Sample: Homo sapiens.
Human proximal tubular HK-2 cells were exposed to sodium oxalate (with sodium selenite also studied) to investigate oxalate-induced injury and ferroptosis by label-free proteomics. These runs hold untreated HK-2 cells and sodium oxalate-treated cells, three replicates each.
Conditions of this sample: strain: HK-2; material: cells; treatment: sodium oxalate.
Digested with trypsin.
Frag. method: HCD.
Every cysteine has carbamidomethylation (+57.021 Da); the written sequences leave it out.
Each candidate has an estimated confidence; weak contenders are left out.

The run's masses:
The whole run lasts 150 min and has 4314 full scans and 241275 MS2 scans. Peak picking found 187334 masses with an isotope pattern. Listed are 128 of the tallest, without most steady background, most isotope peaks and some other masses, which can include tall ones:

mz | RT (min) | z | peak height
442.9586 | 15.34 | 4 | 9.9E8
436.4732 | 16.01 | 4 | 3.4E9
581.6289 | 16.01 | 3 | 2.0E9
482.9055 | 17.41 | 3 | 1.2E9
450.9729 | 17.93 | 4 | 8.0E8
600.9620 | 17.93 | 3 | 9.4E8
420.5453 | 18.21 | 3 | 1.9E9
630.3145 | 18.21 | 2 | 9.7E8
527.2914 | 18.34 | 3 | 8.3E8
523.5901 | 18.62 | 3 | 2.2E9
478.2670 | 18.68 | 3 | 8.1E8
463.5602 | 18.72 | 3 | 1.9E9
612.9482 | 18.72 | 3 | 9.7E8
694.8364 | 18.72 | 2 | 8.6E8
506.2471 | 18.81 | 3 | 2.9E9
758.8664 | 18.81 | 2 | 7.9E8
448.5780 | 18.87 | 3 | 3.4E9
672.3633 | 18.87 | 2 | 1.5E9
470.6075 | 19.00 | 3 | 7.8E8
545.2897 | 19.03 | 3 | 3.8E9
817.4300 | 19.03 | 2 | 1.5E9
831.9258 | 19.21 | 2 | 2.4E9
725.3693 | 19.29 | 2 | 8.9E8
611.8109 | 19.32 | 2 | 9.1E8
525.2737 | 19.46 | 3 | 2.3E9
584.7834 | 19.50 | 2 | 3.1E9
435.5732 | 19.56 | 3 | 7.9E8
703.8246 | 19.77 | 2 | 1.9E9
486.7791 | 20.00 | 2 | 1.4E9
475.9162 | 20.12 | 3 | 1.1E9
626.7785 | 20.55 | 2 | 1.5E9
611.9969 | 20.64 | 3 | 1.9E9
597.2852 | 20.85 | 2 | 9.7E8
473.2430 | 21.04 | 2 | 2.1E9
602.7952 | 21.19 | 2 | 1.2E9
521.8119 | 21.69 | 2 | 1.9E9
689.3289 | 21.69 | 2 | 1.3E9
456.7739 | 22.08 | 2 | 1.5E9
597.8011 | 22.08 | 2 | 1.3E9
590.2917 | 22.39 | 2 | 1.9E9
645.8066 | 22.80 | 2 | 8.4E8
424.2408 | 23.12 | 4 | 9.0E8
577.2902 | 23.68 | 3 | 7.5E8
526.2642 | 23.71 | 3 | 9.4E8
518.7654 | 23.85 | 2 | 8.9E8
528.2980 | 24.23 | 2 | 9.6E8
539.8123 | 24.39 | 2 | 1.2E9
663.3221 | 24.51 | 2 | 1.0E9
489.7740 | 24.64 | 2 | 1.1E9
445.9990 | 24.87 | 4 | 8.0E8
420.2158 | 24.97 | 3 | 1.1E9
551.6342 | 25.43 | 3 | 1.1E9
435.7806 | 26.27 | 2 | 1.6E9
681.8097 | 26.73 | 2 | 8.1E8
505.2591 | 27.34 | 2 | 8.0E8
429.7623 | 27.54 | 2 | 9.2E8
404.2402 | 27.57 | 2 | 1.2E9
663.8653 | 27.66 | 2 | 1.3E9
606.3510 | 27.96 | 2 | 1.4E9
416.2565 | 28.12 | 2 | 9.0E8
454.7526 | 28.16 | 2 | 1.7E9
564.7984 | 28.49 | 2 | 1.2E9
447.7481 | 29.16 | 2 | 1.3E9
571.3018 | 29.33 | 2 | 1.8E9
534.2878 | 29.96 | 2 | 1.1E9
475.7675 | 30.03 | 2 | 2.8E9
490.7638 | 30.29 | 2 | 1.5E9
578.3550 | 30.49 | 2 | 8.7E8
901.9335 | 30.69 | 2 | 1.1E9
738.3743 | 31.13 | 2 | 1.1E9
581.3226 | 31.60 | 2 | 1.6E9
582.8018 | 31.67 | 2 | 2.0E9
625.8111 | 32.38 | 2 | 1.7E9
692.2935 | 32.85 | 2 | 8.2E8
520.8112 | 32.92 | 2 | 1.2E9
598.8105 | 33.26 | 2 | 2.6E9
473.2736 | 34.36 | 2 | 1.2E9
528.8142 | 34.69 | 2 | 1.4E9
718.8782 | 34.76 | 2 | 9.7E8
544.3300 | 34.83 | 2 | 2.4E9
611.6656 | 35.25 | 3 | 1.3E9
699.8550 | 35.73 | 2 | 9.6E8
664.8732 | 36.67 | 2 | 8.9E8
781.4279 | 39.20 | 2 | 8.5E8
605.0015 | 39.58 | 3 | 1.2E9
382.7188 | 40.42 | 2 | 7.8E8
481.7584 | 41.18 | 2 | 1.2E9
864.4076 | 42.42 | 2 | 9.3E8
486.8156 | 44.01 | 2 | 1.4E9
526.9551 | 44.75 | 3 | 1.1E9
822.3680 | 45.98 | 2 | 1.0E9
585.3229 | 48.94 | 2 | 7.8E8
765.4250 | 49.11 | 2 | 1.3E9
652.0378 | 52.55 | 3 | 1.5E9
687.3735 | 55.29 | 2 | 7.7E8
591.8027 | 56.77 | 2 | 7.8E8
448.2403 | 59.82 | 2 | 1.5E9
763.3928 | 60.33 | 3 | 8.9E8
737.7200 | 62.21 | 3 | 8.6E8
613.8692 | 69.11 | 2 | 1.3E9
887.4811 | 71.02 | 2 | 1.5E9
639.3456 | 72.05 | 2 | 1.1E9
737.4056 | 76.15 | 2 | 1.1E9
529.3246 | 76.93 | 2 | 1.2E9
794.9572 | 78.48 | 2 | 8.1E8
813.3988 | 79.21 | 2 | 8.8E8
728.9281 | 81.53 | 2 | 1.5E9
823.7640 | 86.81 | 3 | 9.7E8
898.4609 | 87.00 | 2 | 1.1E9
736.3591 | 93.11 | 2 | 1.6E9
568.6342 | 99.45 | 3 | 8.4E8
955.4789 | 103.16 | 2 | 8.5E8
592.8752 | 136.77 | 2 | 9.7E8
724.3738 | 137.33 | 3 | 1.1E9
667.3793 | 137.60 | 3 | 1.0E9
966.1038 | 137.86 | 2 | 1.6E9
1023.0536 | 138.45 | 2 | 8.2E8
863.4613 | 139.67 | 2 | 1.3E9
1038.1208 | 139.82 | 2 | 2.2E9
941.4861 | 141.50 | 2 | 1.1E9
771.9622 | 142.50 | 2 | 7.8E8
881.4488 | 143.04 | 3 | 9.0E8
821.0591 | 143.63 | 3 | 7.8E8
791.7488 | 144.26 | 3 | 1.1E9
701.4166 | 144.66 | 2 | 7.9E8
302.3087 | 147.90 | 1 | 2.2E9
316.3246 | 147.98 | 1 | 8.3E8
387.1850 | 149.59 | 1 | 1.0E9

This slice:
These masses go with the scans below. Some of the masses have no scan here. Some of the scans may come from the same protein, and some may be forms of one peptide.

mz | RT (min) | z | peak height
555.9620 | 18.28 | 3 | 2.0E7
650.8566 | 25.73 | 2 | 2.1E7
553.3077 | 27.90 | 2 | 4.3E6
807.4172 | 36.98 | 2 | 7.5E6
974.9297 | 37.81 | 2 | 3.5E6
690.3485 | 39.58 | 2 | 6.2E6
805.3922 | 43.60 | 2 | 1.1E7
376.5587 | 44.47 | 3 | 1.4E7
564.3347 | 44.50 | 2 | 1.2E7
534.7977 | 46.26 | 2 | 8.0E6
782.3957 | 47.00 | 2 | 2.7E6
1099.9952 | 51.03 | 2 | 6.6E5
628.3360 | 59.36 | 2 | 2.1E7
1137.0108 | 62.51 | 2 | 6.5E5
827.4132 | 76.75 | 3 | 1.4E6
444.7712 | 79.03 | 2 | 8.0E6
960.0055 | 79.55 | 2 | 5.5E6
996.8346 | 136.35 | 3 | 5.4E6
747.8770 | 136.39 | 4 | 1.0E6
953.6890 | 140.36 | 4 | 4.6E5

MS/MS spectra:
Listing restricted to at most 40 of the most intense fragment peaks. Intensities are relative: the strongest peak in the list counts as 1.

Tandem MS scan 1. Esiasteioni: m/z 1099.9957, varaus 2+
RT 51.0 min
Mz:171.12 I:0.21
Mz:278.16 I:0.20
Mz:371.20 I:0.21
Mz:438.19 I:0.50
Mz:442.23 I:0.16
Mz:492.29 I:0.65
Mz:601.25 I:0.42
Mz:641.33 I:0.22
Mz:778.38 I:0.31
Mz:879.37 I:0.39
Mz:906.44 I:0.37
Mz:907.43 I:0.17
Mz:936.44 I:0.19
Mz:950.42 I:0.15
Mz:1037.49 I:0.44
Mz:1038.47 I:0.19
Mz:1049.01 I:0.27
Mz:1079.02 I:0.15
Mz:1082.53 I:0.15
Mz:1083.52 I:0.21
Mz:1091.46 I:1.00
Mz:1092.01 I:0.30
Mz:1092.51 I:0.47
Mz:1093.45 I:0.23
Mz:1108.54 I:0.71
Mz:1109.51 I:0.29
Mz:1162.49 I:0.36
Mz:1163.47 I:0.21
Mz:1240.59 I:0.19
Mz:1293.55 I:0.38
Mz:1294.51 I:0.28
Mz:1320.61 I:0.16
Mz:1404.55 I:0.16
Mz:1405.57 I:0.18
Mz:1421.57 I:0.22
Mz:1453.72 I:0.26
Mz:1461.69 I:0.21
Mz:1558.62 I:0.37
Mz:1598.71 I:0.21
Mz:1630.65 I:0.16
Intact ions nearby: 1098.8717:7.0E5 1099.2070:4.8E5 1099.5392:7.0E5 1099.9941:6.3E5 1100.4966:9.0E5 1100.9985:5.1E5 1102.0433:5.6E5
Best hit: AVEAAQAHQMAPDMFYCMK
How sure: very high
Peak assignments:
Mz:171.12 I:0.21 annotation:b2
Mz:278.16 I:0.20 annotation:y2
Mz:371.20 I:0.21 annotation:b4
Mz:438.19 I:0.50 annotation:y3
Mz:442.23 I:0.16 annotation:b5
Mz:492.29 I:0.65 annotation:none
Mz:601.25 I:0.42 annotation:y4
Mz:641.33 I:0.22 annotation:b7
Mz:778.38 I:0.31 annotation:b8
Mz:879.37 I:0.39 annotation:y6
Mz:906.44 I:0.37 annotation:b9
Mz:907.43 I:0.17 annotation:none
Mz:936.44 I:0.19 annotation:none
Mz:950.42 I:0.15 annotation:y16 2+
Mz:1037.49 I:0.44 annotation:b10
Mz:1038.47 I:0.19 annotation:none
Mz:1049.01 I:0.27 annotation:none
Mz:1079.02 I:0.15 annotation:none
Mz:1082.53 I:0.15 annotation:none
Mz:1083.52 I:0.21 annotation:none
Mz:1091.46 I:1.00 annotation:prec-NH3 2+
Mz:1092.01 I:0.30 annotation:none
Mz:1092.51 I:0.47 annotation:none
Mz:1093.45 I:0.23 annotation:none
Mz:1108.54 I:0.71 annotation:b11
Mz:1109.51 I:0.29 annotation:none
Mz:1162.49 I:0.36 annotation:y9
Mz:1163.47 I:0.21 annotation:none
Mz:1240.59 I:0.19 annotation:none
Mz:1293.55 I:0.38 annotation:y10
Mz:1294.51 I:0.28 annotation:none
Mz:1320.61 I:0.16 annotation:b13
Mz:1404.55 I:0.16 annotation:y11-NH3
Mz:1405.57 I:0.18 annotation:none
Mz:1421.57 I:0.22 annotation:y11
Mz:1453.72 I:0.26 annotation:none
Mz:1461.69 I:0.21 annotation:none
Mz:1558.62 I:0.37 annotation:y12
Mz:1598.71 I:0.21 annotation:b15
Mz:1630.65 I:0.16 annotation:none

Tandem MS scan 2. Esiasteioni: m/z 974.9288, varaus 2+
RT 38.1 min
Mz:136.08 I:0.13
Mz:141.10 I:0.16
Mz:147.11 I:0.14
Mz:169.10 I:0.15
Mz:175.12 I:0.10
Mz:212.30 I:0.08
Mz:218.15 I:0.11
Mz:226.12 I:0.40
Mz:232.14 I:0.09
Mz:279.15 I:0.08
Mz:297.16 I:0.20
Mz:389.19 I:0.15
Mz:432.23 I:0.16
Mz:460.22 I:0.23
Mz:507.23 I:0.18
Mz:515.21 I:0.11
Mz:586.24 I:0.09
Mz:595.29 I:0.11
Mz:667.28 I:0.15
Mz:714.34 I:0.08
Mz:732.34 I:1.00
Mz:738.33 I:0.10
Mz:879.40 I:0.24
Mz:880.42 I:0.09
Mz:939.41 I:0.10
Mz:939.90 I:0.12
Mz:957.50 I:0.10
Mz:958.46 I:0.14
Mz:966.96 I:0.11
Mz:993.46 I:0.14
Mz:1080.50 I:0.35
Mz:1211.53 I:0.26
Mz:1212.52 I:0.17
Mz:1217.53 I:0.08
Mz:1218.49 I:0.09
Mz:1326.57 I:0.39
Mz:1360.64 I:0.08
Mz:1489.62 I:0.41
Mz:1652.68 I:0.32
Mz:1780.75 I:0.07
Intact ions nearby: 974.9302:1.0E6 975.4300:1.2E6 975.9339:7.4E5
Best hit: APQYYDMSNFPQCEAK
How sure: very high
Peak assignments:
Mz:136.08 I:0.13 annotation:imm(Y)
Mz:141.10 I:0.16 annotation:a2
Mz:147.11 I:0.14 annotation:y1
Mz:169.10 I:0.15 annotation:b2
Mz:175.12 I:0.10 annotation:none
Mz:212.30 I:0.08 annotation:none
Mz:218.15 I:0.11 annotation:y2
Mz:226.12 I:0.40 annotation:internal PQ
Mz:232.14 I:0.09 annotation:none
Mz:279.15 I:0.08 annotation:b3-H2O
Mz:297.16 I:0.20 annotation:b3
Mz:389.19 I:0.15 annotation:none
Mz:432.23 I:0.16 annotation:a4
Mz:460.22 I:0.23 annotation:b4
Mz:507.23 I:0.18 annotation:y4
Mz:515.21 I:0.11 annotation:none
Mz:586.24 I:0.09 annotation:none
Mz:595.29 I:0.11 annotation:none
Mz:667.28 I:0.15 annotation:internal PQYYD
Mz:714.34 I:0.08 annotation:y6-H2O
Mz:732.34 I:1.00 annotation:y6
Mz:738.33 I:0.10 annotation:none
Mz:879.40 I:0.24 annotation:y7
Mz:880.42 I:0.09 annotation:none
Mz:939.41 I:0.10 annotation:y15 2+
Mz:939.90 I:0.12 annotation:none
Mz:957.50 I:0.10 annotation:none
Mz:958.46 I:0.14 annotation:none
Mz:966.96 I:0.11 annotation:none
Mz:993.46 I:0.14 annotation:y8
Mz:1080.50 I:0.35 annotation:y9
Mz:1211.53 I:0.26 annotation:y10
Mz:1212.52 I:0.17 annotation:none
Mz:1217.53 I:0.08 annotation:none
Mz:1218.49 I:0.09 annotation:none
Mz:1326.57 I:0.39 annotation:y11
Mz:1360.64 I:0.08 annotation:none
Mz:1489.62 I:0.41 annotation:y12
Mz:1652.68 I:0.32 annotation:y13
Mz:1780.75 I:0.07 annotation:y14

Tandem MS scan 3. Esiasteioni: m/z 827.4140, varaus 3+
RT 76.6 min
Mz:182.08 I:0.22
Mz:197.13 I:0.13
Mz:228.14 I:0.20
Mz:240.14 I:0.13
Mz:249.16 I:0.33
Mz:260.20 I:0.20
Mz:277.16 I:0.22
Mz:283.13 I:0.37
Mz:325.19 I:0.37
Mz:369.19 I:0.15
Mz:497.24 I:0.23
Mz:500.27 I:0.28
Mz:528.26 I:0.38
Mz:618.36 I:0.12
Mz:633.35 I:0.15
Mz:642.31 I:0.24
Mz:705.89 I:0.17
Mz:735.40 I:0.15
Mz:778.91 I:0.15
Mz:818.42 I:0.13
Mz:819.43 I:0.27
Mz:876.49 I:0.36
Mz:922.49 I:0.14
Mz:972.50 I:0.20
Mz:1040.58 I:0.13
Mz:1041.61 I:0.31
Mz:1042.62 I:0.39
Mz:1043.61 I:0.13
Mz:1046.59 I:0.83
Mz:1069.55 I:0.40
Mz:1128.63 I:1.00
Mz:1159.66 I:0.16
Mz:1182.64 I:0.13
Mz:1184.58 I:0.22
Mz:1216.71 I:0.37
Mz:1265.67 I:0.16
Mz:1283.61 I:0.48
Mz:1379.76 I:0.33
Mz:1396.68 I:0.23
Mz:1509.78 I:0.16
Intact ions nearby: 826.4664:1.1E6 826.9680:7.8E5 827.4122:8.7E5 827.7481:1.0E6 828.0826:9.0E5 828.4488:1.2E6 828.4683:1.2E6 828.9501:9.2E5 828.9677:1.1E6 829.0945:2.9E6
Best hit: GAVTSEALKDPDVCTDPVQLTTY
How sure: high
Peak assignments:
Mz:182.08 I:0.22 annotation:y1
Mz:197.13 I:0.13 annotation:none
Mz:228.14 I:0.20 annotation:b3
Mz:240.14 I:0.13 annotation:none
Mz:249.16 I:0.33 annotation:none
Mz:260.20 I:0.20 annotation:none
Mz:277.16 I:0.22 annotation:none
Mz:283.13 I:0.37 annotation:y2
Mz:325.19 I:0.37 annotation:none
Mz:369.19 I:0.15 annotation:none
Mz:497.24 I:0.23 annotation:none
Mz:500.27 I:0.28 annotation:none
Mz:528.26 I:0.38 annotation:none
Mz:618.36 I:0.12 annotation:none
Mz:633.35 I:0.15 annotation:none
Mz:642.31 I:0.24 annotation:none
Mz:705.89 I:0.17 annotation:none
Mz:735.40 I:0.15 annotation:none
Mz:778.91 I:0.15 annotation:none
Mz:818.42 I:0.13 annotation:none
Mz:819.43 I:0.27 annotation:none
Mz:876.49 I:0.36 annotation:none
Mz:922.49 I:0.14 annotation:none
Mz:972.50 I:0.20 annotation:b10
Mz:1040.58 I:0.13 annotation:none
Mz:1041.61 I:0.31 annotation:none
Mz:1042.62 I:0.39 annotation:none
Mz:1043.61 I:0.13 annotation:none
Mz:1046.59 I:0.83 annotation:none
Mz:1069.55 I:0.40 annotation:b11
Mz:1128.63 I:1.00 annotation:none
Mz:1159.66 I:0.16 annotation:none
Mz:1182.64 I:0.13 annotation:none
Mz:1184.58 I:0.22 annotation:b12
Mz:1216.71 I:0.37 annotation:none
Mz:1265.67 I:0.16 annotation:b13-H2O
Mz:1283.61 I:0.48 annotation:none
Mz:1379.76 I:0.33 annotation:none
Mz:1396.68 I:0.23 annotation:none
Mz:1509.78 I:0.16 annotation:none

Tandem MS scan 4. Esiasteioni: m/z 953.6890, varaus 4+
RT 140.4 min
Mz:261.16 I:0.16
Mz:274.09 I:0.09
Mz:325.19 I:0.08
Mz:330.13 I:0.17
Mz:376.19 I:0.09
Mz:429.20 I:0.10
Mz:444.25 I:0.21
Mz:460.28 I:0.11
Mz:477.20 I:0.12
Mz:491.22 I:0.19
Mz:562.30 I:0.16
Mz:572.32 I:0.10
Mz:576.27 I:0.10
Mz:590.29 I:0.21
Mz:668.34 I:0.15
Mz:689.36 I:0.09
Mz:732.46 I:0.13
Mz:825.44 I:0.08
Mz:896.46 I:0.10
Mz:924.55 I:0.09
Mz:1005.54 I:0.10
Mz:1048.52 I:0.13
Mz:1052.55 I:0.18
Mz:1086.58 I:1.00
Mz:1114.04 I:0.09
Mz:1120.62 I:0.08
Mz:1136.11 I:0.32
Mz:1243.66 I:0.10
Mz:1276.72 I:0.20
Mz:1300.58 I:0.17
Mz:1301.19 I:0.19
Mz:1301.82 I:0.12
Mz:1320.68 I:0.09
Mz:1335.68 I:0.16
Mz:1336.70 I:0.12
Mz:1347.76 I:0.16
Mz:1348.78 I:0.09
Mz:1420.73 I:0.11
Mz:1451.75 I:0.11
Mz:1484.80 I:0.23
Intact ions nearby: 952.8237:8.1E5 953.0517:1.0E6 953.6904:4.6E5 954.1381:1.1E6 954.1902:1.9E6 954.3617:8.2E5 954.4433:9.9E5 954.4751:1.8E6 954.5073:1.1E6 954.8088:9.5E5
Best hit: SAPNYCGEFDNAGAMMSVDETLMCSFQILKPAEK
How sure: low
Peak assignments:
Mz:261.16 I:0.16 annotation:none
Mz:274.09 I:0.09 annotation:none
Mz:325.19 I:0.08 annotation:none
Mz:330.13 I:0.17 annotation:none
Mz:376.19 I:0.09 annotation:none
Mz:429.20 I:0.10 annotation:none
Mz:444.25 I:0.21 annotation:y4
Mz:460.28 I:0.11 annotation:none
Mz:477.20 I:0.12 annotation:none
Mz:491.22 I:0.19 annotation:none
Mz:562.30 I:0.16 annotation:none
Mz:572.32 I:0.10 annotation:y10-NH3 2+
Mz:576.27 I:0.10 annotation:none
Mz:590.29 I:0.21 annotation:none
Mz:668.34 I:0.15 annotation:none
Mz:689.36 I:0.09 annotation:none
Mz:732.46 I:0.13 annotation:none
Mz:825.44 I:0.08 annotation:none
Mz:896.46 I:0.10 annotation:none
Mz:924.55 I:0.09 annotation:none
Mz:1005.54 I:0.10 annotation:none
Mz:1048.52 I:0.13 annotation:y18 2+
Mz:1052.55 I:0.18 annotation:none
Mz:1086.58 I:1.00 annotation:none
Mz:1114.04 I:0.09 annotation:y19 2+
Mz:1120.62 I:0.08 annotation:none
Mz:1136.11 I:0.32 annotation:none
Mz:1243.66 I:0.10 annotation:none
Mz:1276.72 I:0.20 annotation:none
Mz:1300.58 I:0.17 annotation:none
Mz:1301.19 I:0.19 annotation:none
Mz:1301.82 I:0.12 annotation:none
Mz:1320.68 I:0.09 annotation:y11
Mz:1335.68 I:0.16 annotation:none
Mz:1336.70 I:0.12 annotation:none
Mz:1347.76 I:0.16 annotation:none
Mz:1348.78 I:0.09 annotation:none
Mz:1420.73 I:0.11 annotation:none
Mz:1451.75 I:0.11 annotation:y12
Mz:1484.80 I:0.23 annotation:none

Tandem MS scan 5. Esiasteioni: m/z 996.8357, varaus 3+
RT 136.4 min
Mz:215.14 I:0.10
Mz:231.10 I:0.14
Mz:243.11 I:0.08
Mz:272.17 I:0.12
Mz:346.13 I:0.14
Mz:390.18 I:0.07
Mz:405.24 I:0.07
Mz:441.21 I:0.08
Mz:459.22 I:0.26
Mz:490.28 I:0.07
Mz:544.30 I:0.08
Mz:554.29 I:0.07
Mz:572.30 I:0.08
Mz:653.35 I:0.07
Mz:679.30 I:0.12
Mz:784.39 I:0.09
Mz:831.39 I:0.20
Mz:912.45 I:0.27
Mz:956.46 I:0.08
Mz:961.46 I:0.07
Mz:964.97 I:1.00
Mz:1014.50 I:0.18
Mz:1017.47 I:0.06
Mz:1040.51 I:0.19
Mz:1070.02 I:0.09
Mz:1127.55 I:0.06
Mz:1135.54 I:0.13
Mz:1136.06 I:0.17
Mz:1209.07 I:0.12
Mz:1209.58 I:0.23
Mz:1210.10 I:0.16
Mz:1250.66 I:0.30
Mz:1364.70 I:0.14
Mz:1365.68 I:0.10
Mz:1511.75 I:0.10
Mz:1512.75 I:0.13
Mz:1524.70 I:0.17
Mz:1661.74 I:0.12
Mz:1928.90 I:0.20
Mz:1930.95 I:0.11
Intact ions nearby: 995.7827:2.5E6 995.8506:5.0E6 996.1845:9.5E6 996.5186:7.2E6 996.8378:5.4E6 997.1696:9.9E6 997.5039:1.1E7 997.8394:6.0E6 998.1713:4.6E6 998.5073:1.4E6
Best hit: LTEDLFNQVPGIHCNPLQGAMYAFPR
How sure: very high
Peak assignments:
Mz:215.14 I:0.10 annotation:b2
Mz:231.10 I:0.14 annotation:internal TE
Mz:243.11 I:0.08 annotation:internal NQ
Mz:272.17 I:0.12 annotation:y2
Mz:346.13 I:0.14 annotation:internal TED
Mz:390.18 I:0.07 annotation:internal FNQ
Mz:405.24 I:0.07 annotation:none
Mz:441.21 I:0.08 annotation:b4-H2O
Mz:459.22 I:0.26 annotation:b4
Mz:490.28 I:0.07 annotation:y4
Mz:544.30 I:0.08 annotation:a5
Mz:554.29 I:0.07 annotation:b5-H2O
Mz:572.30 I:0.08 annotation:b5
Mz:653.35 I:0.07 annotation:y5
Mz:679.30 I:0.12 annotation:internal PGIHCN
Mz:784.39 I:0.09 annotation:y6
Mz:831.39 I:0.20 annotation:y14 2+
Mz:912.45 I:0.27 annotation:y8
Mz:956.46 I:0.08 annotation:y17-NH3 2+
Mz:961.46 I:0.07 annotation:b8
Mz:964.97 I:1.00 annotation:y17 2+
Mz:1014.50 I:0.18 annotation:y18 2+
Mz:1017.47 I:0.06 annotation:none
Mz:1040.51 I:0.19 annotation:y9
Mz:1070.02 I:0.09 annotation:y19-NH3 2+
Mz:1127.55 I:0.06 annotation:none
Mz:1135.54 I:0.13 annotation:y20 2+
Mz:1136.06 I:0.17 annotation:none
Mz:1209.07 I:0.12 annotation:y21 2+
Mz:1209.58 I:0.23 annotation:y21 2+ M+1
Mz:1210.10 I:0.16 annotation:none
Mz:1250.66 I:0.30 annotation:y11
Mz:1364.70 I:0.14 annotation:y12
Mz:1365.68 I:0.10 annotation:none
Mz:1511.75 I:0.10 annotation:none
Mz:1512.75 I:0.13 annotation:none
Mz:1524.70 I:0.17 annotation:y13
Mz:1661.74 I:0.12 annotation:y14
Mz:1928.90 I:0.20 annotation:y17
Mz:1930.95 I:0.11 annotation:b17-H2O

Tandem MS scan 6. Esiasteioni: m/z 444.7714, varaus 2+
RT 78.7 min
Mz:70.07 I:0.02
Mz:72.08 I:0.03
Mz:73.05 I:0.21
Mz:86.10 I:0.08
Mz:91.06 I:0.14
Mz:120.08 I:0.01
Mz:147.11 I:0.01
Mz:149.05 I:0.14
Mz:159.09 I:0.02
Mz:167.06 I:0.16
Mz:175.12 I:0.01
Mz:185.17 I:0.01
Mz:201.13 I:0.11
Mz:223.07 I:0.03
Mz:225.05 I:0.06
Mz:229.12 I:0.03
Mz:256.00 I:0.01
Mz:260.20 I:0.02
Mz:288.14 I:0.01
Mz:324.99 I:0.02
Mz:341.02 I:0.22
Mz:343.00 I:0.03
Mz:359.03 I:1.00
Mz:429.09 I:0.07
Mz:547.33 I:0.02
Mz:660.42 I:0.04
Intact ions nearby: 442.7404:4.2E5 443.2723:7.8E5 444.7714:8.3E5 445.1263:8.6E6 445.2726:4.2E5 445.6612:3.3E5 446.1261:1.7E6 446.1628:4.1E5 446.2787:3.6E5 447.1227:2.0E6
Best hit: DILMGVLK
How sure: moderate
Peak assignments:
Mz:70.07 I:0.02 annotation:none
Mz:72.08 I:0.03 annotation:imm(V)
Mz:73.05 I:0.21 annotation:none
Mz:86.10 I:0.08 annotation:imm(L/I)
Mz:91.06 I:0.14 annotation:none
Mz:120.08 I:0.01 annotation:none
Mz:147.11 I:0.01 annotation:y1
Mz:149.05 I:0.14 annotation:none
Mz:159.09 I:0.02 annotation:none
Mz:167.06 I:0.16 annotation:none
Mz:175.12 I:0.01 annotation:none
Mz:185.17 I:0.01 annotation:none
Mz:201.13 I:0.11 annotation:a2
Mz:223.07 I:0.03 annotation:none
Mz:225.05 I:0.06 annotation:none
Mz:229.12 I:0.03 annotation:b2
Mz:256.00 I:0.01 annotation:none
Mz:260.20 I:0.02 annotation:y2
Mz:288.14 I:0.01 annotation:none
Mz:324.99 I:0.02 annotation:none
Mz:341.02 I:0.22 annotation:none
Mz:343.00 I:0.03 annotation:none
Mz:359.03 I:1.00 annotation:none
Mz:429.09 I:0.07 annotation:none
Mz:547.33 I:0.02 annotation:y5
Mz:660.42 I:0.04 annotation:y6

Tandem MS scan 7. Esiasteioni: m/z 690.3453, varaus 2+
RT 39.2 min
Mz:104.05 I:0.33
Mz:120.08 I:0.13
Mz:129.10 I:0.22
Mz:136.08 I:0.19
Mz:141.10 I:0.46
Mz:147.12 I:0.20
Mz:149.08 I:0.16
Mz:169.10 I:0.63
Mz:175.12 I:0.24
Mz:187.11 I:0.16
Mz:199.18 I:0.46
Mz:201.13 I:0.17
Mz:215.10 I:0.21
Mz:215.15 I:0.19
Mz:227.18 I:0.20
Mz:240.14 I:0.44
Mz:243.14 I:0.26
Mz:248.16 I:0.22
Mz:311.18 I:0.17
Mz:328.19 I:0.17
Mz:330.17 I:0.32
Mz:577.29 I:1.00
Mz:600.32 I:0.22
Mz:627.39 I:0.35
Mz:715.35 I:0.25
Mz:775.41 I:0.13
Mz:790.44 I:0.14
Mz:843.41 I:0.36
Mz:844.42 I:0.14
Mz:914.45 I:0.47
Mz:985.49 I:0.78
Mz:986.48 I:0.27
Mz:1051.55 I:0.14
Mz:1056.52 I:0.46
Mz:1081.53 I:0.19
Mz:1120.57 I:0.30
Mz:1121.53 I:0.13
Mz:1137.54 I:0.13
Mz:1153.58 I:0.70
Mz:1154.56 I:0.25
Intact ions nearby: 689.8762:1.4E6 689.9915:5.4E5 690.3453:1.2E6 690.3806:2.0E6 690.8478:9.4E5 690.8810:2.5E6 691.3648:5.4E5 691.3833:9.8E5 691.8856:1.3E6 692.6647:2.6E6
Best hit: MQDNTYPEILR
How sure: low
Peak assignments:
Mz:104.05 I:0.33 annotation:imm(M)
Mz:120.08 I:0.13 annotation:none
Mz:129.10 I:0.22 annotation:none
Mz:136.08 I:0.19 annotation:imm(Y)
Mz:141.10 I:0.46 annotation:none
Mz:147.12 I:0.20 annotation:none
Mz:149.08 I:0.16 annotation:none
Mz:169.10 I:0.63 annotation:none
Mz:175.12 I:0.24 annotation:y1
Mz:187.11 I:0.16 annotation:none
Mz:199.18 I:0.46 annotation:none
Mz:201.13 I:0.17 annotation:none
Mz:215.10 I:0.21 annotation:none
Mz:215.15 I:0.19 annotation:none
Mz:227.18 I:0.20 annotation:none
Mz:240.14 I:0.44 annotation:none
Mz:243.14 I:0.26 annotation:none
Mz:248.16 I:0.22 annotation:none
Mz:311.18 I:0.17 annotation:none
Mz:328.19 I:0.17 annotation:none
Mz:330.17 I:0.32 annotation:none
Mz:577.29 I:1.00 annotation:none
Mz:600.32 I:0.22 annotation:none
Mz:627.39 I:0.35 annotation:y5
Mz:715.35 I:0.25 annotation:none
Mz:775.41 I:0.13 annotation:none
Mz:790.44 I:0.14 annotation:y6
Mz:843.41 I:0.36 annotation:none
Mz:844.42 I:0.14 annotation:none
Mz:914.45 I:0.47 annotation:none
Mz:985.49 I:0.78 annotation:none
Mz:986.48 I:0.27 annotation:none
Mz:1051.55 I:0.14 annotation:none
Mz:1056.52 I:0.46 annotation:none
Mz:1081.53 I:0.19 annotation:none
Mz:1120.57 I:0.30 annotation:y9
Mz:1121.53 I:0.13 annotation:none
Mz:1137.54 I:0.13 annotation:none
Mz:1153.58 I:0.70 annotation:none
Mz:1154.56 I:0.25 annotation:none

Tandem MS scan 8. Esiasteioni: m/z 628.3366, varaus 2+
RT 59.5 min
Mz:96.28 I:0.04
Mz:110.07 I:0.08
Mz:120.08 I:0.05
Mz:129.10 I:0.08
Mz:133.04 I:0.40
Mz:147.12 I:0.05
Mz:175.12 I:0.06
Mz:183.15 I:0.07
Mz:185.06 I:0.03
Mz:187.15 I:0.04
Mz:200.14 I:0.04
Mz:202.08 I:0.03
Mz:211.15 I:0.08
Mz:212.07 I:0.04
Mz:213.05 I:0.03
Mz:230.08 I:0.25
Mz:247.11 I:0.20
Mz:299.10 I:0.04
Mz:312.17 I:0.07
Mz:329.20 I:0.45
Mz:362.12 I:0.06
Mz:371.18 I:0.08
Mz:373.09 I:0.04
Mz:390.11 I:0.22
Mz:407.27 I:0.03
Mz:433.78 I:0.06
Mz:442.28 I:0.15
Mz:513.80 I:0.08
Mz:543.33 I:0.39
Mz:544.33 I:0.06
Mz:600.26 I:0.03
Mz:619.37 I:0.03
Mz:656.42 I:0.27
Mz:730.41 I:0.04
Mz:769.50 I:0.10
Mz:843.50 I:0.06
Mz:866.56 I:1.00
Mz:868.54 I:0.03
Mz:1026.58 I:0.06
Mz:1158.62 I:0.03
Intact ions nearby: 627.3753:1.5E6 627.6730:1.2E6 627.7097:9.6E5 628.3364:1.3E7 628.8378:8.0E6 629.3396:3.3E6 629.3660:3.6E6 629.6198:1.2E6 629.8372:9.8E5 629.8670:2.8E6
Best hit: DNCPLLTIPGR
How sure: very high
Peak assignments:
Mz:96.28 I:0.04 annotation:none
Mz:110.07 I:0.08 annotation:none
Mz:120.08 I:0.05 annotation:none
Mz:129.10 I:0.08 annotation:none
Mz:133.04 I:0.40 annotation:imm(C(cam))
Mz:147.12 I:0.05 annotation:none
Mz:175.12 I:0.06 annotation:y1
Mz:183.15 I:0.07 annotation:internal PL-CO
Mz:185.06 I:0.03 annotation:none
Mz:187.15 I:0.04 annotation:none
Mz:200.14 I:0.04 annotation:none
Mz:202.08 I:0.03 annotation:a2
Mz:211.15 I:0.08 annotation:internal PL
Mz:212.07 I:0.04 annotation:b2-H2O
Mz:213.05 I:0.03 annotation:b2-NH3
Mz:230.08 I:0.25 annotation:b2
Mz:247.11 I:0.20 annotation:none
Mz:299.10 I:0.04 annotation:none
Mz:312.17 I:0.07 annotation:y3-NH3
Mz:329.20 I:0.45 annotation:y3
Mz:362.12 I:0.06 annotation:a3
Mz:371.18 I:0.08 annotation:internal CPL
Mz:373.09 I:0.04 annotation:b3-NH3
Mz:390.11 I:0.22 annotation:b3
Mz:407.27 I:0.03 annotation:none
Mz:433.78 I:0.06 annotation:y8 2+
Mz:442.28 I:0.15 annotation:y4
Mz:513.80 I:0.08 annotation:y9 2+
Mz:543.33 I:0.39 annotation:y5
Mz:544.33 I:0.06 annotation:none
Mz:600.26 I:0.03 annotation:b5
Mz:619.37 I:0.03 annotation:none
Mz:656.42 I:0.27 annotation:y6
Mz:730.41 I:0.04 annotation:none
Mz:769.50 I:0.10 annotation:y7
Mz:843.50 I:0.06 annotation:none
Mz:866.56 I:1.00 annotation:y8
Mz:868.54 I:0.03 annotation:none
Mz:1026.58 I:0.06 annotation:y9
Mz:1158.62 I:0.03 annotation:none

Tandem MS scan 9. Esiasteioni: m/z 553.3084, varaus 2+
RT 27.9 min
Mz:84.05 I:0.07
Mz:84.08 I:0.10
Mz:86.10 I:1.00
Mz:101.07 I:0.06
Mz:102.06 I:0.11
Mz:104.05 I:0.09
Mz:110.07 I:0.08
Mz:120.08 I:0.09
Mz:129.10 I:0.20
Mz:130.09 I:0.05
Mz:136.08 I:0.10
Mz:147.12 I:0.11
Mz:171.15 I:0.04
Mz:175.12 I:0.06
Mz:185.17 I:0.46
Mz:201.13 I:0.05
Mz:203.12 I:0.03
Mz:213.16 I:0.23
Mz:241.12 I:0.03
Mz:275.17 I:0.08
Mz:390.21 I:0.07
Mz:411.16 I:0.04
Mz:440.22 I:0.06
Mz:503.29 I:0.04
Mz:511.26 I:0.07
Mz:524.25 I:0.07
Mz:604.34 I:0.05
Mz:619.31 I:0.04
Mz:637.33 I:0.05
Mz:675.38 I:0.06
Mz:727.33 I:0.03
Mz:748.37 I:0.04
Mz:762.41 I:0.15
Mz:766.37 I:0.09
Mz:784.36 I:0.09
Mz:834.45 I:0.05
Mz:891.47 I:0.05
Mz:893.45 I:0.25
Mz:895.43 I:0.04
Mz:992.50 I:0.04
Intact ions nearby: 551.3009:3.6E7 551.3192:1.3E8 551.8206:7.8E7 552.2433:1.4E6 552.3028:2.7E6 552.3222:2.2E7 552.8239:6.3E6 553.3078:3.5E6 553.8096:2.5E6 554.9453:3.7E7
Best hit: IVMSATLDAGK
How sure: very high
Peak assignments:
Mz:84.05 I:0.07 annotation:none
Mz:84.08 I:0.10 annotation:imm(K-NH3)
Mz:86.10 I:1.00 annotation:imm(L/I)
Mz:101.07 I:0.06 annotation:none
Mz:102.06 I:0.11 annotation:none
Mz:104.05 I:0.09 annotation:imm(M)
Mz:110.07 I:0.08 annotation:none
Mz:120.08 I:0.09 annotation:none
Mz:129.10 I:0.20 annotation:y1-H2O
Mz:130.09 I:0.05 annotation:y1-NH3
Mz:136.08 I:0.10 annotation:none
Mz:147.12 I:0.11 annotation:y1
Mz:171.15 I:0.04 annotation:none
Mz:175.12 I:0.06 annotation:none
Mz:185.17 I:0.46 annotation:a2
Mz:201.13 I:0.05 annotation:none
Mz:203.12 I:0.03 annotation:none
Mz:213.16 I:0.23 annotation:b2
Mz:241.12 I:0.03 annotation:none
Mz:275.17 I:0.08 annotation:y3
Mz:390.21 I:0.07 annotation:y4
Mz:411.16 I:0.04 annotation:none
Mz:440.22 I:0.06 annotation:none
Mz:503.29 I:0.04 annotation:y5
Mz:511.26 I:0.07 annotation:none
Mz:524.25 I:0.07 annotation:none
Mz:604.34 I:0.05 annotation:y6
Mz:619.31 I:0.04 annotation:none
Mz:637.33 I:0.05 annotation:none
Mz:675.38 I:0.06 annotation:y7
Mz:727.33 I:0.03 annotation:none
Mz:748.37 I:0.04 annotation:none
Mz:762.41 I:0.15 annotation:y8
Mz:766.37 I:0.09 annotation:none
Mz:784.36 I:0.09 annotation:none
Mz:834.45 I:0.05 annotation:none
Mz:891.47 I:0.05 annotation:none
Mz:893.45 I:0.25 annotation:y9
Mz:895.43 I:0.04 annotation:none
Mz:992.50 I:0.04 annotation:none

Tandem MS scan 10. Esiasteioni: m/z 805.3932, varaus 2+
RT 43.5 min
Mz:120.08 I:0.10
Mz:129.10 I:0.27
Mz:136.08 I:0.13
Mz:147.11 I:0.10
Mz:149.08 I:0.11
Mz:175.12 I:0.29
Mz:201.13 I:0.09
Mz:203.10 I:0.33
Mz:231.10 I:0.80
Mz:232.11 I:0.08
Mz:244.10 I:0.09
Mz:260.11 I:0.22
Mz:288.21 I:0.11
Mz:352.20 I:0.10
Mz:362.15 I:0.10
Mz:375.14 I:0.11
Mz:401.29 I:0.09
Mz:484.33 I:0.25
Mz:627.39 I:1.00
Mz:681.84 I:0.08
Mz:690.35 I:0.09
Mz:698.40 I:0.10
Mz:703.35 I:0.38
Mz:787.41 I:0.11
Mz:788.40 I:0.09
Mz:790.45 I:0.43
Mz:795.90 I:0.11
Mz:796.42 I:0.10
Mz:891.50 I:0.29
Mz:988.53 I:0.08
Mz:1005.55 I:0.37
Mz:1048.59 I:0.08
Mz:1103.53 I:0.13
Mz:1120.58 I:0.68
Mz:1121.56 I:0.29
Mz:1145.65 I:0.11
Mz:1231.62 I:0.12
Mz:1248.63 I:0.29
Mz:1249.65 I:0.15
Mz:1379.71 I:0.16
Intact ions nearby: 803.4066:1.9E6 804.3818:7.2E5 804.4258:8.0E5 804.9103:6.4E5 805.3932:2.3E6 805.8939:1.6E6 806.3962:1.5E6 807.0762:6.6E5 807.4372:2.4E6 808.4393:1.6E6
Best hit: TEMQDNTYPEILR
How sure: very high
Peak assignments:
Mz:120.08 I:0.10 annotation:none
Mz:129.10 I:0.27 annotation:none
Mz:136.08 I:0.13 annotation:imm(Y)
Mz:147.11 I:0.10 annotation:none
Mz:149.08 I:0.11 annotation:none
Mz:175.12 I:0.29 annotation:y1
Mz:201.13 I:0.09 annotation:none
Mz:203.10 I:0.33 annotation:a2
Mz:231.10 I:0.80 annotation:b2
Mz:232.11 I:0.08 annotation:none
Mz:244.10 I:0.09 annotation:internal QD
Mz:260.11 I:0.22 annotation:none
Mz:288.21 I:0.11 annotation:y2
Mz:352.20 I:0.10 annotation:none
Mz:362.15 I:0.10 annotation:b3
Mz:375.14 I:0.11 annotation:internal MQD
Mz:401.29 I:0.09 annotation:y3
Mz:484.33 I:0.25 annotation:none
Mz:627.39 I:1.00 annotation:y5
Mz:681.84 I:0.08 annotation:y11-NH3 2+
Mz:690.35 I:0.09 annotation:y11 2+
Mz:698.40 I:0.10 annotation:none
Mz:703.35 I:0.38 annotation:none
Mz:787.41 I:0.11 annotation:none
Mz:788.40 I:0.09 annotation:none
Mz:790.45 I:0.43 annotation:y6
Mz:795.90 I:0.11 annotation:none
Mz:796.42 I:0.10 annotation:none
Mz:891.50 I:0.29 annotation:y7
Mz:988.53 I:0.08 annotation:y8-NH3
Mz:1005.55 I:0.37 annotation:y8
Mz:1048.59 I:0.08 annotation:none
Mz:1103.53 I:0.13 annotation:y9-NH3
Mz:1120.58 I:0.68 annotation:y9
Mz:1121.56 I:0.29 annotation:none
Mz:1145.65 I:0.11 annotation:none
Mz:1231.62 I:0.12 annotation:y10-NH3
Mz:1248.63 I:0.29 annotation:y10
Mz:1249.65 I:0.15 annotation:none
Mz:1379.71 I:0.16 annotation:none

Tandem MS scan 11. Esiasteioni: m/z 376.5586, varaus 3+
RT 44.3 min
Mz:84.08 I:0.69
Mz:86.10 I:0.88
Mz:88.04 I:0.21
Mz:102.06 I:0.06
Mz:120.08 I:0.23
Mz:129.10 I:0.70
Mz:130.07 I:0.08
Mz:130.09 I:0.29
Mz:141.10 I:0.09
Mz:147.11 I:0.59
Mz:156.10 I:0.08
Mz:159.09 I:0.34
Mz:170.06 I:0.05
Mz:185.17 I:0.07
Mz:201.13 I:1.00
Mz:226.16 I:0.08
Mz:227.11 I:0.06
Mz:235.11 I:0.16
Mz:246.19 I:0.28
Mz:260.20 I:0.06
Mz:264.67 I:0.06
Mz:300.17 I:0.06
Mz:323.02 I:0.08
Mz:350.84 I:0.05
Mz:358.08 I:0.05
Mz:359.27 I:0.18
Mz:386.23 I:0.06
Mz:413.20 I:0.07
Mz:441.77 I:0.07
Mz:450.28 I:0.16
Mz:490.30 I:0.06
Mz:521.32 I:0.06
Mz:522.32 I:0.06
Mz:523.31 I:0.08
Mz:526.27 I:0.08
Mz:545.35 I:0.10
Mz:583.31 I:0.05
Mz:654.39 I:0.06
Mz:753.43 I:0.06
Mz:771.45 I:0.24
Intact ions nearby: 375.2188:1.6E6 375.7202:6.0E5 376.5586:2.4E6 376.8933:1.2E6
Best hit: DIKPEWLVK
How sure: very high
Peak assignments:
Mz:84.08 I:0.69 annotation:imm(K-NH3)
Mz:86.10 I:0.88 annotation:imm(L/I)
Mz:88.04 I:0.21 annotation:a1
Mz:102.06 I:0.06 annotation:imm(E)
Mz:120.08 I:0.23 annotation:none
Mz:129.10 I:0.70 annotation:y1-H2O
Mz:130.07 I:0.08 annotation:none
Mz:130.09 I:0.29 annotation:y1-NH3
Mz:141.10 I:0.09 annotation:none
Mz:147.11 I:0.59 annotation:y1
Mz:156.10 I:0.08 annotation:none
Mz:159.09 I:0.34 annotation:imm(W)
Mz:170.06 I:0.05 annotation:none
Mz:185.17 I:0.07 annotation:none
Mz:201.13 I:1.00 annotation:a2
Mz:226.16 I:0.08 annotation:internal KP
Mz:227.11 I:0.06 annotation:none
Mz:235.11 I:0.16 annotation:none
Mz:246.19 I:0.28 annotation:y2
Mz:260.20 I:0.06 annotation:none
Mz:264.67 I:0.06 annotation:y4-NH3 2+
Mz:300.17 I:0.06 annotation:internal WL
Mz:323.02 I:0.08 annotation:none
Mz:350.84 I:0.05 annotation:none
Mz:358.08 I:0.05 annotation:none
Mz:359.27 I:0.18 annotation:y3
Mz:386.23 I:0.06 annotation:y6 2+
Mz:413.20 I:0.07 annotation:none
Mz:441.77 I:0.07 annotation:y7-NH3 2+
Mz:450.28 I:0.16 annotation:y7 2+
Mz:490.30 I:0.06 annotation:none
Mz:521.32 I:0.06 annotation:none
Mz:522.32 I:0.06 annotation:none
Mz:523.31 I:0.08 annotation:none
Mz:526.27 I:0.08 annotation:internal PEWL
Mz:545.35 I:0.10 annotation:y4
Mz:583.31 I:0.05 annotation:b5
Mz:654.39 I:0.06 annotation:none
Mz:753.43 I:0.06 annotation:y6-H2O
Mz:771.45 I:0.24 annotation:y6

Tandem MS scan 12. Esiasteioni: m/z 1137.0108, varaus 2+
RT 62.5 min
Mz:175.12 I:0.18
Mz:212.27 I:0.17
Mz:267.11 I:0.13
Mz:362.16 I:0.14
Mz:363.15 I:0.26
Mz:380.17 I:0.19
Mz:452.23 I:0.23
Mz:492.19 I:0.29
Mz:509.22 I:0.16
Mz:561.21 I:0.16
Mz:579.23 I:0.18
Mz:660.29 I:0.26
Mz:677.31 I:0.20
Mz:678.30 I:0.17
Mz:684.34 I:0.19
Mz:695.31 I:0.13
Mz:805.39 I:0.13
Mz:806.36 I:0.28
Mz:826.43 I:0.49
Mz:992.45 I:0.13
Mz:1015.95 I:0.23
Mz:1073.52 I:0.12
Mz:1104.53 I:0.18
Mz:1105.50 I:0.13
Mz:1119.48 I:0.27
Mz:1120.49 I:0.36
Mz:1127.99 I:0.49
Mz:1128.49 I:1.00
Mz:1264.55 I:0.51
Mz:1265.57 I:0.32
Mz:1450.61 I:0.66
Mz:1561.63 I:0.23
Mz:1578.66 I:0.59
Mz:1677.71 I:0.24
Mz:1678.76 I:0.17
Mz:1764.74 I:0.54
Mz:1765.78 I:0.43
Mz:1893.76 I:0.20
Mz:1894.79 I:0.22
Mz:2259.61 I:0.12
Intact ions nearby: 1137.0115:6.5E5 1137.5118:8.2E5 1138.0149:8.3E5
Best hit: QNHESVQWCYDNFINYR
How sure: very high
Peak assignments:
Mz:175.12 I:0.18 annotation:y1
Mz:212.27 I:0.17 annotation:none
Mz:267.11 I:0.13 annotation:internal HE
Mz:362.16 I:0.14 annotation:b3-H2O
Mz:363.15 I:0.26 annotation:b3-NH3
Mz:380.17 I:0.19 annotation:b3
Mz:452.23 I:0.23 annotation:y3
Mz:492.19 I:0.29 annotation:b4-NH3
Mz:509.22 I:0.16 annotation:b4
Mz:561.21 I:0.16 annotation:none
Mz:579.23 I:0.18 annotation:b5-NH3
Mz:660.29 I:0.26 annotation:none
Mz:677.31 I:0.20 annotation:b6-H2O
Mz:678.30 I:0.17 annotation:b6-NH3
Mz:684.34 I:0.19 annotation:none
Mz:695.31 I:0.13 annotation:b6
Mz:805.39 I:0.13 annotation:none
Mz:806.36 I:0.28 annotation:b7-NH3
Mz:826.43 I:0.49 annotation:y6
Mz:992.45 I:0.13 annotation:none
Mz:1015.95 I:0.23 annotation:y15 2+
Mz:1073.52 I:0.12 annotation:none
Mz:1104.53 I:0.18 annotation:y8
Mz:1105.50 I:0.13 annotation:none
Mz:1119.48 I:0.27 annotation:none
Mz:1120.49 I:0.36 annotation:none
Mz:1127.99 I:0.49 annotation:prec-H2O 2+
Mz:1128.49 I:1.00 annotation:prec-NH3 2+
Mz:1264.55 I:0.51 annotation:y9
Mz:1265.57 I:0.32 annotation:none
Mz:1450.61 I:0.66 annotation:y10
Mz:1561.63 I:0.23 annotation:b12
Mz:1578.66 I:0.59 annotation:y11
Mz:1677.71 I:0.24 annotation:none
Mz:1678.76 I:0.17 annotation:none
Mz:1764.74 I:0.54 annotation:none
Mz:1765.78 I:0.43 annotation:none
Mz:1893.76 I:0.20 annotation:none
Mz:1894.79 I:0.22 annotation:none
Mz:2259.61 I:0.12 annotation:none

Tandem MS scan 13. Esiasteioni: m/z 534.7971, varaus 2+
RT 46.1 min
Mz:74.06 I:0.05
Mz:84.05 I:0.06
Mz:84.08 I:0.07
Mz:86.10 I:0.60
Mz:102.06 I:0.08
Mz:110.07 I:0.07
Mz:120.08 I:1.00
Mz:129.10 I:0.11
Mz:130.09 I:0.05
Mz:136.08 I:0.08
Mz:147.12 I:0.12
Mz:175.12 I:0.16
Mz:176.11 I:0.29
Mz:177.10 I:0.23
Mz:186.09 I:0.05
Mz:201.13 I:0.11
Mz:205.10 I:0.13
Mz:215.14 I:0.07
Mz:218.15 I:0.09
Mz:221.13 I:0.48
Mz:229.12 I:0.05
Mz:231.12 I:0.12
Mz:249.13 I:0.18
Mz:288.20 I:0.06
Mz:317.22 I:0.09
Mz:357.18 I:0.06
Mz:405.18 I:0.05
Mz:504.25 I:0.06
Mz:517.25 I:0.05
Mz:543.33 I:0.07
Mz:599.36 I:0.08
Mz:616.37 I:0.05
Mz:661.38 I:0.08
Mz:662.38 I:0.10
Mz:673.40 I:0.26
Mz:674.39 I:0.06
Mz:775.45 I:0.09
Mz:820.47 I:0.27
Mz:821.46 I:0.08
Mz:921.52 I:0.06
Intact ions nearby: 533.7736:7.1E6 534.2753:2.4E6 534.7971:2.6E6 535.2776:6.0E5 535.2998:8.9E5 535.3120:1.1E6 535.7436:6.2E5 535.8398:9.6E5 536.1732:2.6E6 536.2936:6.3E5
Best hit: FTFGAEVVAK
How sure: very high
Peak assignments:
Mz:74.06 I:0.05 annotation:imm(T)
Mz:84.05 I:0.06 annotation:imm(E-H2O)
Mz:84.08 I:0.07 annotation:imm(K-NH3)
Mz:86.10 I:0.60 annotation:none
Mz:102.06 I:0.08 annotation:imm(E)
Mz:110.07 I:0.07 annotation:none
Mz:120.08 I:1.00 annotation:imm(F)
Mz:129.10 I:0.11 annotation:y1-H2O
Mz:130.09 I:0.05 annotation:y1-NH3
Mz:136.08 I:0.08 annotation:none
Mz:147.12 I:0.12 annotation:y1
Mz:175.12 I:0.16 annotation:none
Mz:176.11 I:0.29 annotation:none
Mz:177.10 I:0.23 annotation:internal FG-CO
Mz:186.09 I:0.05 annotation:none
Mz:201.13 I:0.11 annotation:y2-NH3
Mz:205.10 I:0.13 annotation:internal FG
Mz:215.14 I:0.07 annotation:none
Mz:218.15 I:0.09 annotation:y2
Mz:221.13 I:0.48 annotation:a2
Mz:229.12 I:0.05 annotation:none
Mz:231.12 I:0.12 annotation:b2-H2O
Mz:249.13 I:0.18 annotation:b2
Mz:288.20 I:0.06 annotation:none
Mz:317.22 I:0.09 annotation:y3
Mz:357.18 I:0.06 annotation:none
Mz:405.18 I:0.05 annotation:internal FGAE
Mz:504.25 I:0.06 annotation:none
Mz:517.25 I:0.05 annotation:none
Mz:543.33 I:0.07 annotation:none
Mz:599.36 I:0.08 annotation:none
Mz:616.37 I:0.05 annotation:y6
Mz:661.38 I:0.08 annotation:none
Mz:662.38 I:0.10 annotation:none
Mz:673.40 I:0.26 annotation:y7
Mz:674.39 I:0.06 annotation:none
Mz:775.45 I:0.09 annotation:none
Mz:820.47 I:0.27 annotation:y8
Mz:821.46 I:0.08 annotation:none
Mz:921.52 I:0.06 annotation:y9

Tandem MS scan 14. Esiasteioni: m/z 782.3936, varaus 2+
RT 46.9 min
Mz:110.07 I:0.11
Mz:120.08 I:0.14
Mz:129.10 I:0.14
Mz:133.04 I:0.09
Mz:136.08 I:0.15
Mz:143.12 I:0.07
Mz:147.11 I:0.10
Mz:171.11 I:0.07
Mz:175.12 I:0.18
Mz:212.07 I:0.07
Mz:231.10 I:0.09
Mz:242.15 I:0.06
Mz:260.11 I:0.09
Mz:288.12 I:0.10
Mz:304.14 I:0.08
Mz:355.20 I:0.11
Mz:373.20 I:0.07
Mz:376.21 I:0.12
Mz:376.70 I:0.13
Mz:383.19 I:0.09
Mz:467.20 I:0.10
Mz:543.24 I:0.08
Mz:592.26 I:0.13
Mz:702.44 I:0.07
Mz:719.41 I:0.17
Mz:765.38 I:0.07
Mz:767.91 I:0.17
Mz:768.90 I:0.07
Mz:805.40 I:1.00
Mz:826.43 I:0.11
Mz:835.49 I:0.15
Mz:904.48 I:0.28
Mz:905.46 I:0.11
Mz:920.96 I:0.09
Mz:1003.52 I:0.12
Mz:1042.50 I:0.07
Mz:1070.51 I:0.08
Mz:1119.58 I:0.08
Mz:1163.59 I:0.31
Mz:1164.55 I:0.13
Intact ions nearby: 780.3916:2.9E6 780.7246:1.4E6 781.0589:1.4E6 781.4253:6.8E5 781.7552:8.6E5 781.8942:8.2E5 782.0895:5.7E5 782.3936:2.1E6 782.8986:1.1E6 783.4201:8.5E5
Best hit: ETGICVVPGSGFGQR
How sure: very high
Peak assignments:
Mz:110.07 I:0.11 annotation:none
Mz:120.08 I:0.14 annotation:imm(F)
Mz:129.10 I:0.14 annotation:none
Mz:133.04 I:0.09 annotation:imm(C(cam))
Mz:136.08 I:0.15 annotation:none
Mz:143.12 I:0.07 annotation:internal GI-CO
Mz:147.11 I:0.10 annotation:none
Mz:171.11 I:0.07 annotation:internal GI
Mz:175.12 I:0.18 annotation:y1
Mz:212.07 I:0.07 annotation:none
Mz:231.10 I:0.09 annotation:b2
Mz:242.15 I:0.06 annotation:none
Mz:260.11 I:0.09 annotation:none
Mz:288.12 I:0.10 annotation:b3
Mz:304.14 I:0.08 annotation:none
Mz:355.20 I:0.11 annotation:none
Mz:373.20 I:0.07 annotation:internal ICV
Mz:376.21 I:0.12 annotation:none
Mz:376.70 I:0.13 annotation:none
Mz:383.19 I:0.09 annotation:b4-H2O
Mz:467.20 I:0.10 annotation:none
Mz:543.24 I:0.08 annotation:b5-H2O
Mz:592.26 I:0.13 annotation:none
Mz:702.44 I:0.07 annotation:none
Mz:719.41 I:0.17 annotation:none
Mz:765.38 I:0.07 annotation:none
Mz:767.91 I:0.17 annotation:none
Mz:768.90 I:0.07 annotation:none
Mz:805.40 I:1.00 annotation:y8
Mz:826.43 I:0.11 annotation:none
Mz:835.49 I:0.15 annotation:none
Mz:904.48 I:0.28 annotation:y9
Mz:905.46 I:0.11 annotation:none
Mz:920.96 I:0.09 annotation:none
Mz:1003.52 I:0.12 annotation:y10
Mz:1042.50 I:0.07 annotation:none
Mz:1070.51 I:0.08 annotation:none
Mz:1119.58 I:0.08 annotation:none
Mz:1163.59 I:0.31 annotation:y11
Mz:1164.55 I:0.13 annotation:none

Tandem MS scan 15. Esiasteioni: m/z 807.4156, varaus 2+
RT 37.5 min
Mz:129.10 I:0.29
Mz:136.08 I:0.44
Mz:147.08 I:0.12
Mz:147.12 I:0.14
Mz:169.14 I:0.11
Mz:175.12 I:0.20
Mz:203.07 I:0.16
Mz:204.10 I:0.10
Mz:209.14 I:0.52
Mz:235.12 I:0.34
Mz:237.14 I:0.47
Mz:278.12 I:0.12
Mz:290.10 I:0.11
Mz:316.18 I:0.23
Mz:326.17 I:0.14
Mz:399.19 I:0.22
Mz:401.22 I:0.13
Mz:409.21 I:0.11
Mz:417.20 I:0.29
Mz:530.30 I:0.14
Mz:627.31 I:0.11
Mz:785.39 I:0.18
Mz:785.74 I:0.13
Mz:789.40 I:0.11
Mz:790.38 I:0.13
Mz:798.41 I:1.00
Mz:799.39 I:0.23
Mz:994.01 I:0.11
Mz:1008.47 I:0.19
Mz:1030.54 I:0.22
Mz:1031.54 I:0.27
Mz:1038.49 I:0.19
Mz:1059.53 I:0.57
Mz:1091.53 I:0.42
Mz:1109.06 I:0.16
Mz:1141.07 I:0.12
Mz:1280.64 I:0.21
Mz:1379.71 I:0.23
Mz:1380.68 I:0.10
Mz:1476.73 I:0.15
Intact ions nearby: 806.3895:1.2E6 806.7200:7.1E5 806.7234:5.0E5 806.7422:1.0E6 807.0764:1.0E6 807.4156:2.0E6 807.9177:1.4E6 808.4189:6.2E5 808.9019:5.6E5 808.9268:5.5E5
Best hit: HPVEIFYTPEPER
How sure: very high
Peak assignments:
Mz:129.10 I:0.29 annotation:none
Mz:136.08 I:0.44 annotation:imm(Y)
Mz:147.08 I:0.12 annotation:none
Mz:147.12 I:0.14 annotation:none
Mz:169.14 I:0.11 annotation:none
Mz:175.12 I:0.20 annotation:y1
Mz:203.07 I:0.16 annotation:none
Mz:204.10 I:0.10 annotation:none
Mz:209.14 I:0.52 annotation:none
Mz:235.12 I:0.34 annotation:b2
Mz:237.14 I:0.47 annotation:none
Mz:278.12 I:0.12 annotation:none
Mz:290.10 I:0.11 annotation:none
Mz:316.18 I:0.23 annotation:b3-H2O
Mz:326.17 I:0.14 annotation:internal PVE
Mz:399.19 I:0.22 annotation:none
Mz:401.22 I:0.13 annotation:y3
Mz:409.21 I:0.11 annotation:none
Mz:417.20 I:0.29 annotation:none
Mz:530.30 I:0.14 annotation:none
Mz:627.31 I:0.11 annotation:y5
Mz:785.39 I:0.18 annotation:none
Mz:785.74 I:0.13 annotation:none
Mz:789.40 I:0.11 annotation:none
Mz:790.38 I:0.13 annotation:none
Mz:798.41 I:1.00 annotation:prec-H2O 2+
Mz:799.39 I:0.23 annotation:none
Mz:994.01 I:0.11 annotation:none
Mz:1008.47 I:0.19 annotation:none
Mz:1030.54 I:0.22 annotation:none
Mz:1031.54 I:0.27 annotation:none
Mz:1038.49 I:0.19 annotation:y8
Mz:1059.53 I:0.57 annotation:none
Mz:1091.53 I:0.42 annotation:none
Mz:1109.06 I:0.16 annotation:none
Mz:1141.07 I:0.12 annotation:none
Mz:1280.64 I:0.21 annotation:y10
Mz:1379.71 I:0.23 annotation:y11
Mz:1380.68 I:0.10 annotation:none
Mz:1476.73 I:0.15 annotation:y12

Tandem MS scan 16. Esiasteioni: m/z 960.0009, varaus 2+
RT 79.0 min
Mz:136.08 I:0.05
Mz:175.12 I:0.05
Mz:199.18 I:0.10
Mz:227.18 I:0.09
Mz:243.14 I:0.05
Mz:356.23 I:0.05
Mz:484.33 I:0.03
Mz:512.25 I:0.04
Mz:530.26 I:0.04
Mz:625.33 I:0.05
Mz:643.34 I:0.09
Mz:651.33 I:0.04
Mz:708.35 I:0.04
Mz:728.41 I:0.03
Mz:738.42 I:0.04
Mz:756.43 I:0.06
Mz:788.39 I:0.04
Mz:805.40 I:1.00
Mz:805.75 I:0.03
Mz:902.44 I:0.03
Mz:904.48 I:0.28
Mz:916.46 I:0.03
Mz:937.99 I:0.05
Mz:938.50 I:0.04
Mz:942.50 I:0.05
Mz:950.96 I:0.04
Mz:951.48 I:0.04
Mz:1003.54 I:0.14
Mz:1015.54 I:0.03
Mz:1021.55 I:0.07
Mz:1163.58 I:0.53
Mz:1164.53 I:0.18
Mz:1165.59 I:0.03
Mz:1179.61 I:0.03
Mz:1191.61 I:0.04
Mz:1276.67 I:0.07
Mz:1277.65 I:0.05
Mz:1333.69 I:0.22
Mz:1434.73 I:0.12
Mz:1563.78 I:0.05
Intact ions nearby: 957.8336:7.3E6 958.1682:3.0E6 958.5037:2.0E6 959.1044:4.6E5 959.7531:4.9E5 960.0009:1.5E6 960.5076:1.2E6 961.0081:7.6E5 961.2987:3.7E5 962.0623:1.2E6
Compared with scan 14, this peptide measures about 355.21 Da heavier. Recurring here: scan 14's y1, y8, y9, y10 and y11. Moved by the same mass: scan 14's b3 to 643.34 (b6 here).
Best hit: LLEETGICVVPGSGFGQR
How sure: very high
Peak assignments:
Mz:136.08 I:0.05 annotation:none
Mz:175.12 I:0.05 annotation:y1
Mz:199.18 I:0.10 annotation:a2
Mz:227.18 I:0.09 annotation:b2
Mz:243.14 I:0.05 annotation:none
Mz:356.23 I:0.05 annotation:b3
Mz:484.33 I:0.03 annotation:none
Mz:512.25 I:0.04 annotation:none
Mz:530.26 I:0.04 annotation:none
Mz:625.33 I:0.05 annotation:b6-H2O
Mz:643.34 I:0.09 annotation:b6
Mz:651.33 I:0.04 annotation:y6
Mz:708.35 I:0.04 annotation:y7
Mz:728.41 I:0.03 annotation:none
Mz:738.42 I:0.04 annotation:b7-H2O
Mz:756.43 I:0.06 annotation:b7
Mz:788.39 I:0.04 annotation:none
Mz:805.40 I:1.00 annotation:y8
Mz:805.75 I:0.03 annotation:none
Mz:902.44 I:0.03 annotation:none
Mz:904.48 I:0.28 annotation:y9
Mz:916.46 I:0.03 annotation:b8
Mz:937.99 I:0.05 annotation:none
Mz:938.50 I:0.04 annotation:none
Mz:942.50 I:0.05 annotation:none
Mz:950.96 I:0.04 annotation:none
Mz:951.48 I:0.04 annotation:prec-NH3 2+
Mz:1003.54 I:0.14 annotation:y10
Mz:1015.54 I:0.03 annotation:b9
Mz:1021.55 I:0.07 annotation:none
Mz:1163.58 I:0.53 annotation:y11
Mz:1164.53 I:0.18 annotation:none
Mz:1165.59 I:0.03 annotation:none
Mz:1179.61 I:0.03 annotation:none
Mz:1191.61 I:0.04 annotation:none
Mz:1276.67 I:0.07 annotation:y12
Mz:1277.65 I:0.05 annotation:none
Mz:1333.69 I:0.22 annotation:y13
Mz:1434.73 I:0.12 annotation:y14
Mz:1563.78 I:0.05 annotation:y15

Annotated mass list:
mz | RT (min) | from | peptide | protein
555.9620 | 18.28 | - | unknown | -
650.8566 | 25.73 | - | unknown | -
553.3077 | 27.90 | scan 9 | IVMSATLDAGK | DHX15
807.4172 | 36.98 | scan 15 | HPVEIFYTPEPER | DHX15
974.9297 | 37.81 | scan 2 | APQYYDMSNFPQCEAK | DHX15
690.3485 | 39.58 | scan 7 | MQDNTYPEILR (uncertain) | DHX15, if the peptide is right
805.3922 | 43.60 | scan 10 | TEMQDNTYPEILR | DHX15
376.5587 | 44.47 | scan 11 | DIKPEWLVK | DHX15
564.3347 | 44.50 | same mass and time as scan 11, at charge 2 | DIKPEWLVK | DHX15
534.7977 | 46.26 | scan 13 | FTFGAEVVAK | PPP1CC (or a close relative)
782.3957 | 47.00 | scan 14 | ETGICVVPGSGFGQR | GPT2 (or a close relative)
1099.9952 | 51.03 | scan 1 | AVEAAQAHQMAPDMFYCMK | GPT2
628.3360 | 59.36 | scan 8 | DNCPLLTIPGR | DHX15
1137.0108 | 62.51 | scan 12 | QNHESVQWCYDNFINYR | DHX15
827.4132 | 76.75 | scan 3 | GAVTSEALKDPDVCTDPVQLTTY | MRPL54
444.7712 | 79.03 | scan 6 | DILMGVLK (uncertain) | DHX15, if the peptide is right
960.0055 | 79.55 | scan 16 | LLEETGICVVPGSGFGQR | GPT2 (or a close relative)
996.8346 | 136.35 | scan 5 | LTEDLFNQVPGIHCNPLQGAMYAFPR | GPT2
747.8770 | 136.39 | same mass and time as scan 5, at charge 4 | LTEDLFNQVPGIHCNPLQGAMYAFPR | GPT2
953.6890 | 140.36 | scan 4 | SAPNYCGEFDNAGAMMSVDETLMCSFQILKPAEK (uncertain) | PPP1CC, if the peptide is right

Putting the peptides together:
- Scans 1, 5, 14 and 16: 4 peptides of Alanine aminotransferase 2 (GPT2, Q8TD30). These scans cover residues 419-444 and 451-487 of its 523 residues. 2 of the peptides could also come from a close relative.
- Scans 2, 8, 9, 10, 11, 12 and 15: 7 peptides of ATP-dependent RNA helicase DHX15 (DHX15, O43143). These scans cover residues 289-299, 305-315, 317-329, 492-504, 636-652, 752-760 and 762-777 of its 795 residues. Scans 6 and 7 may belong here too.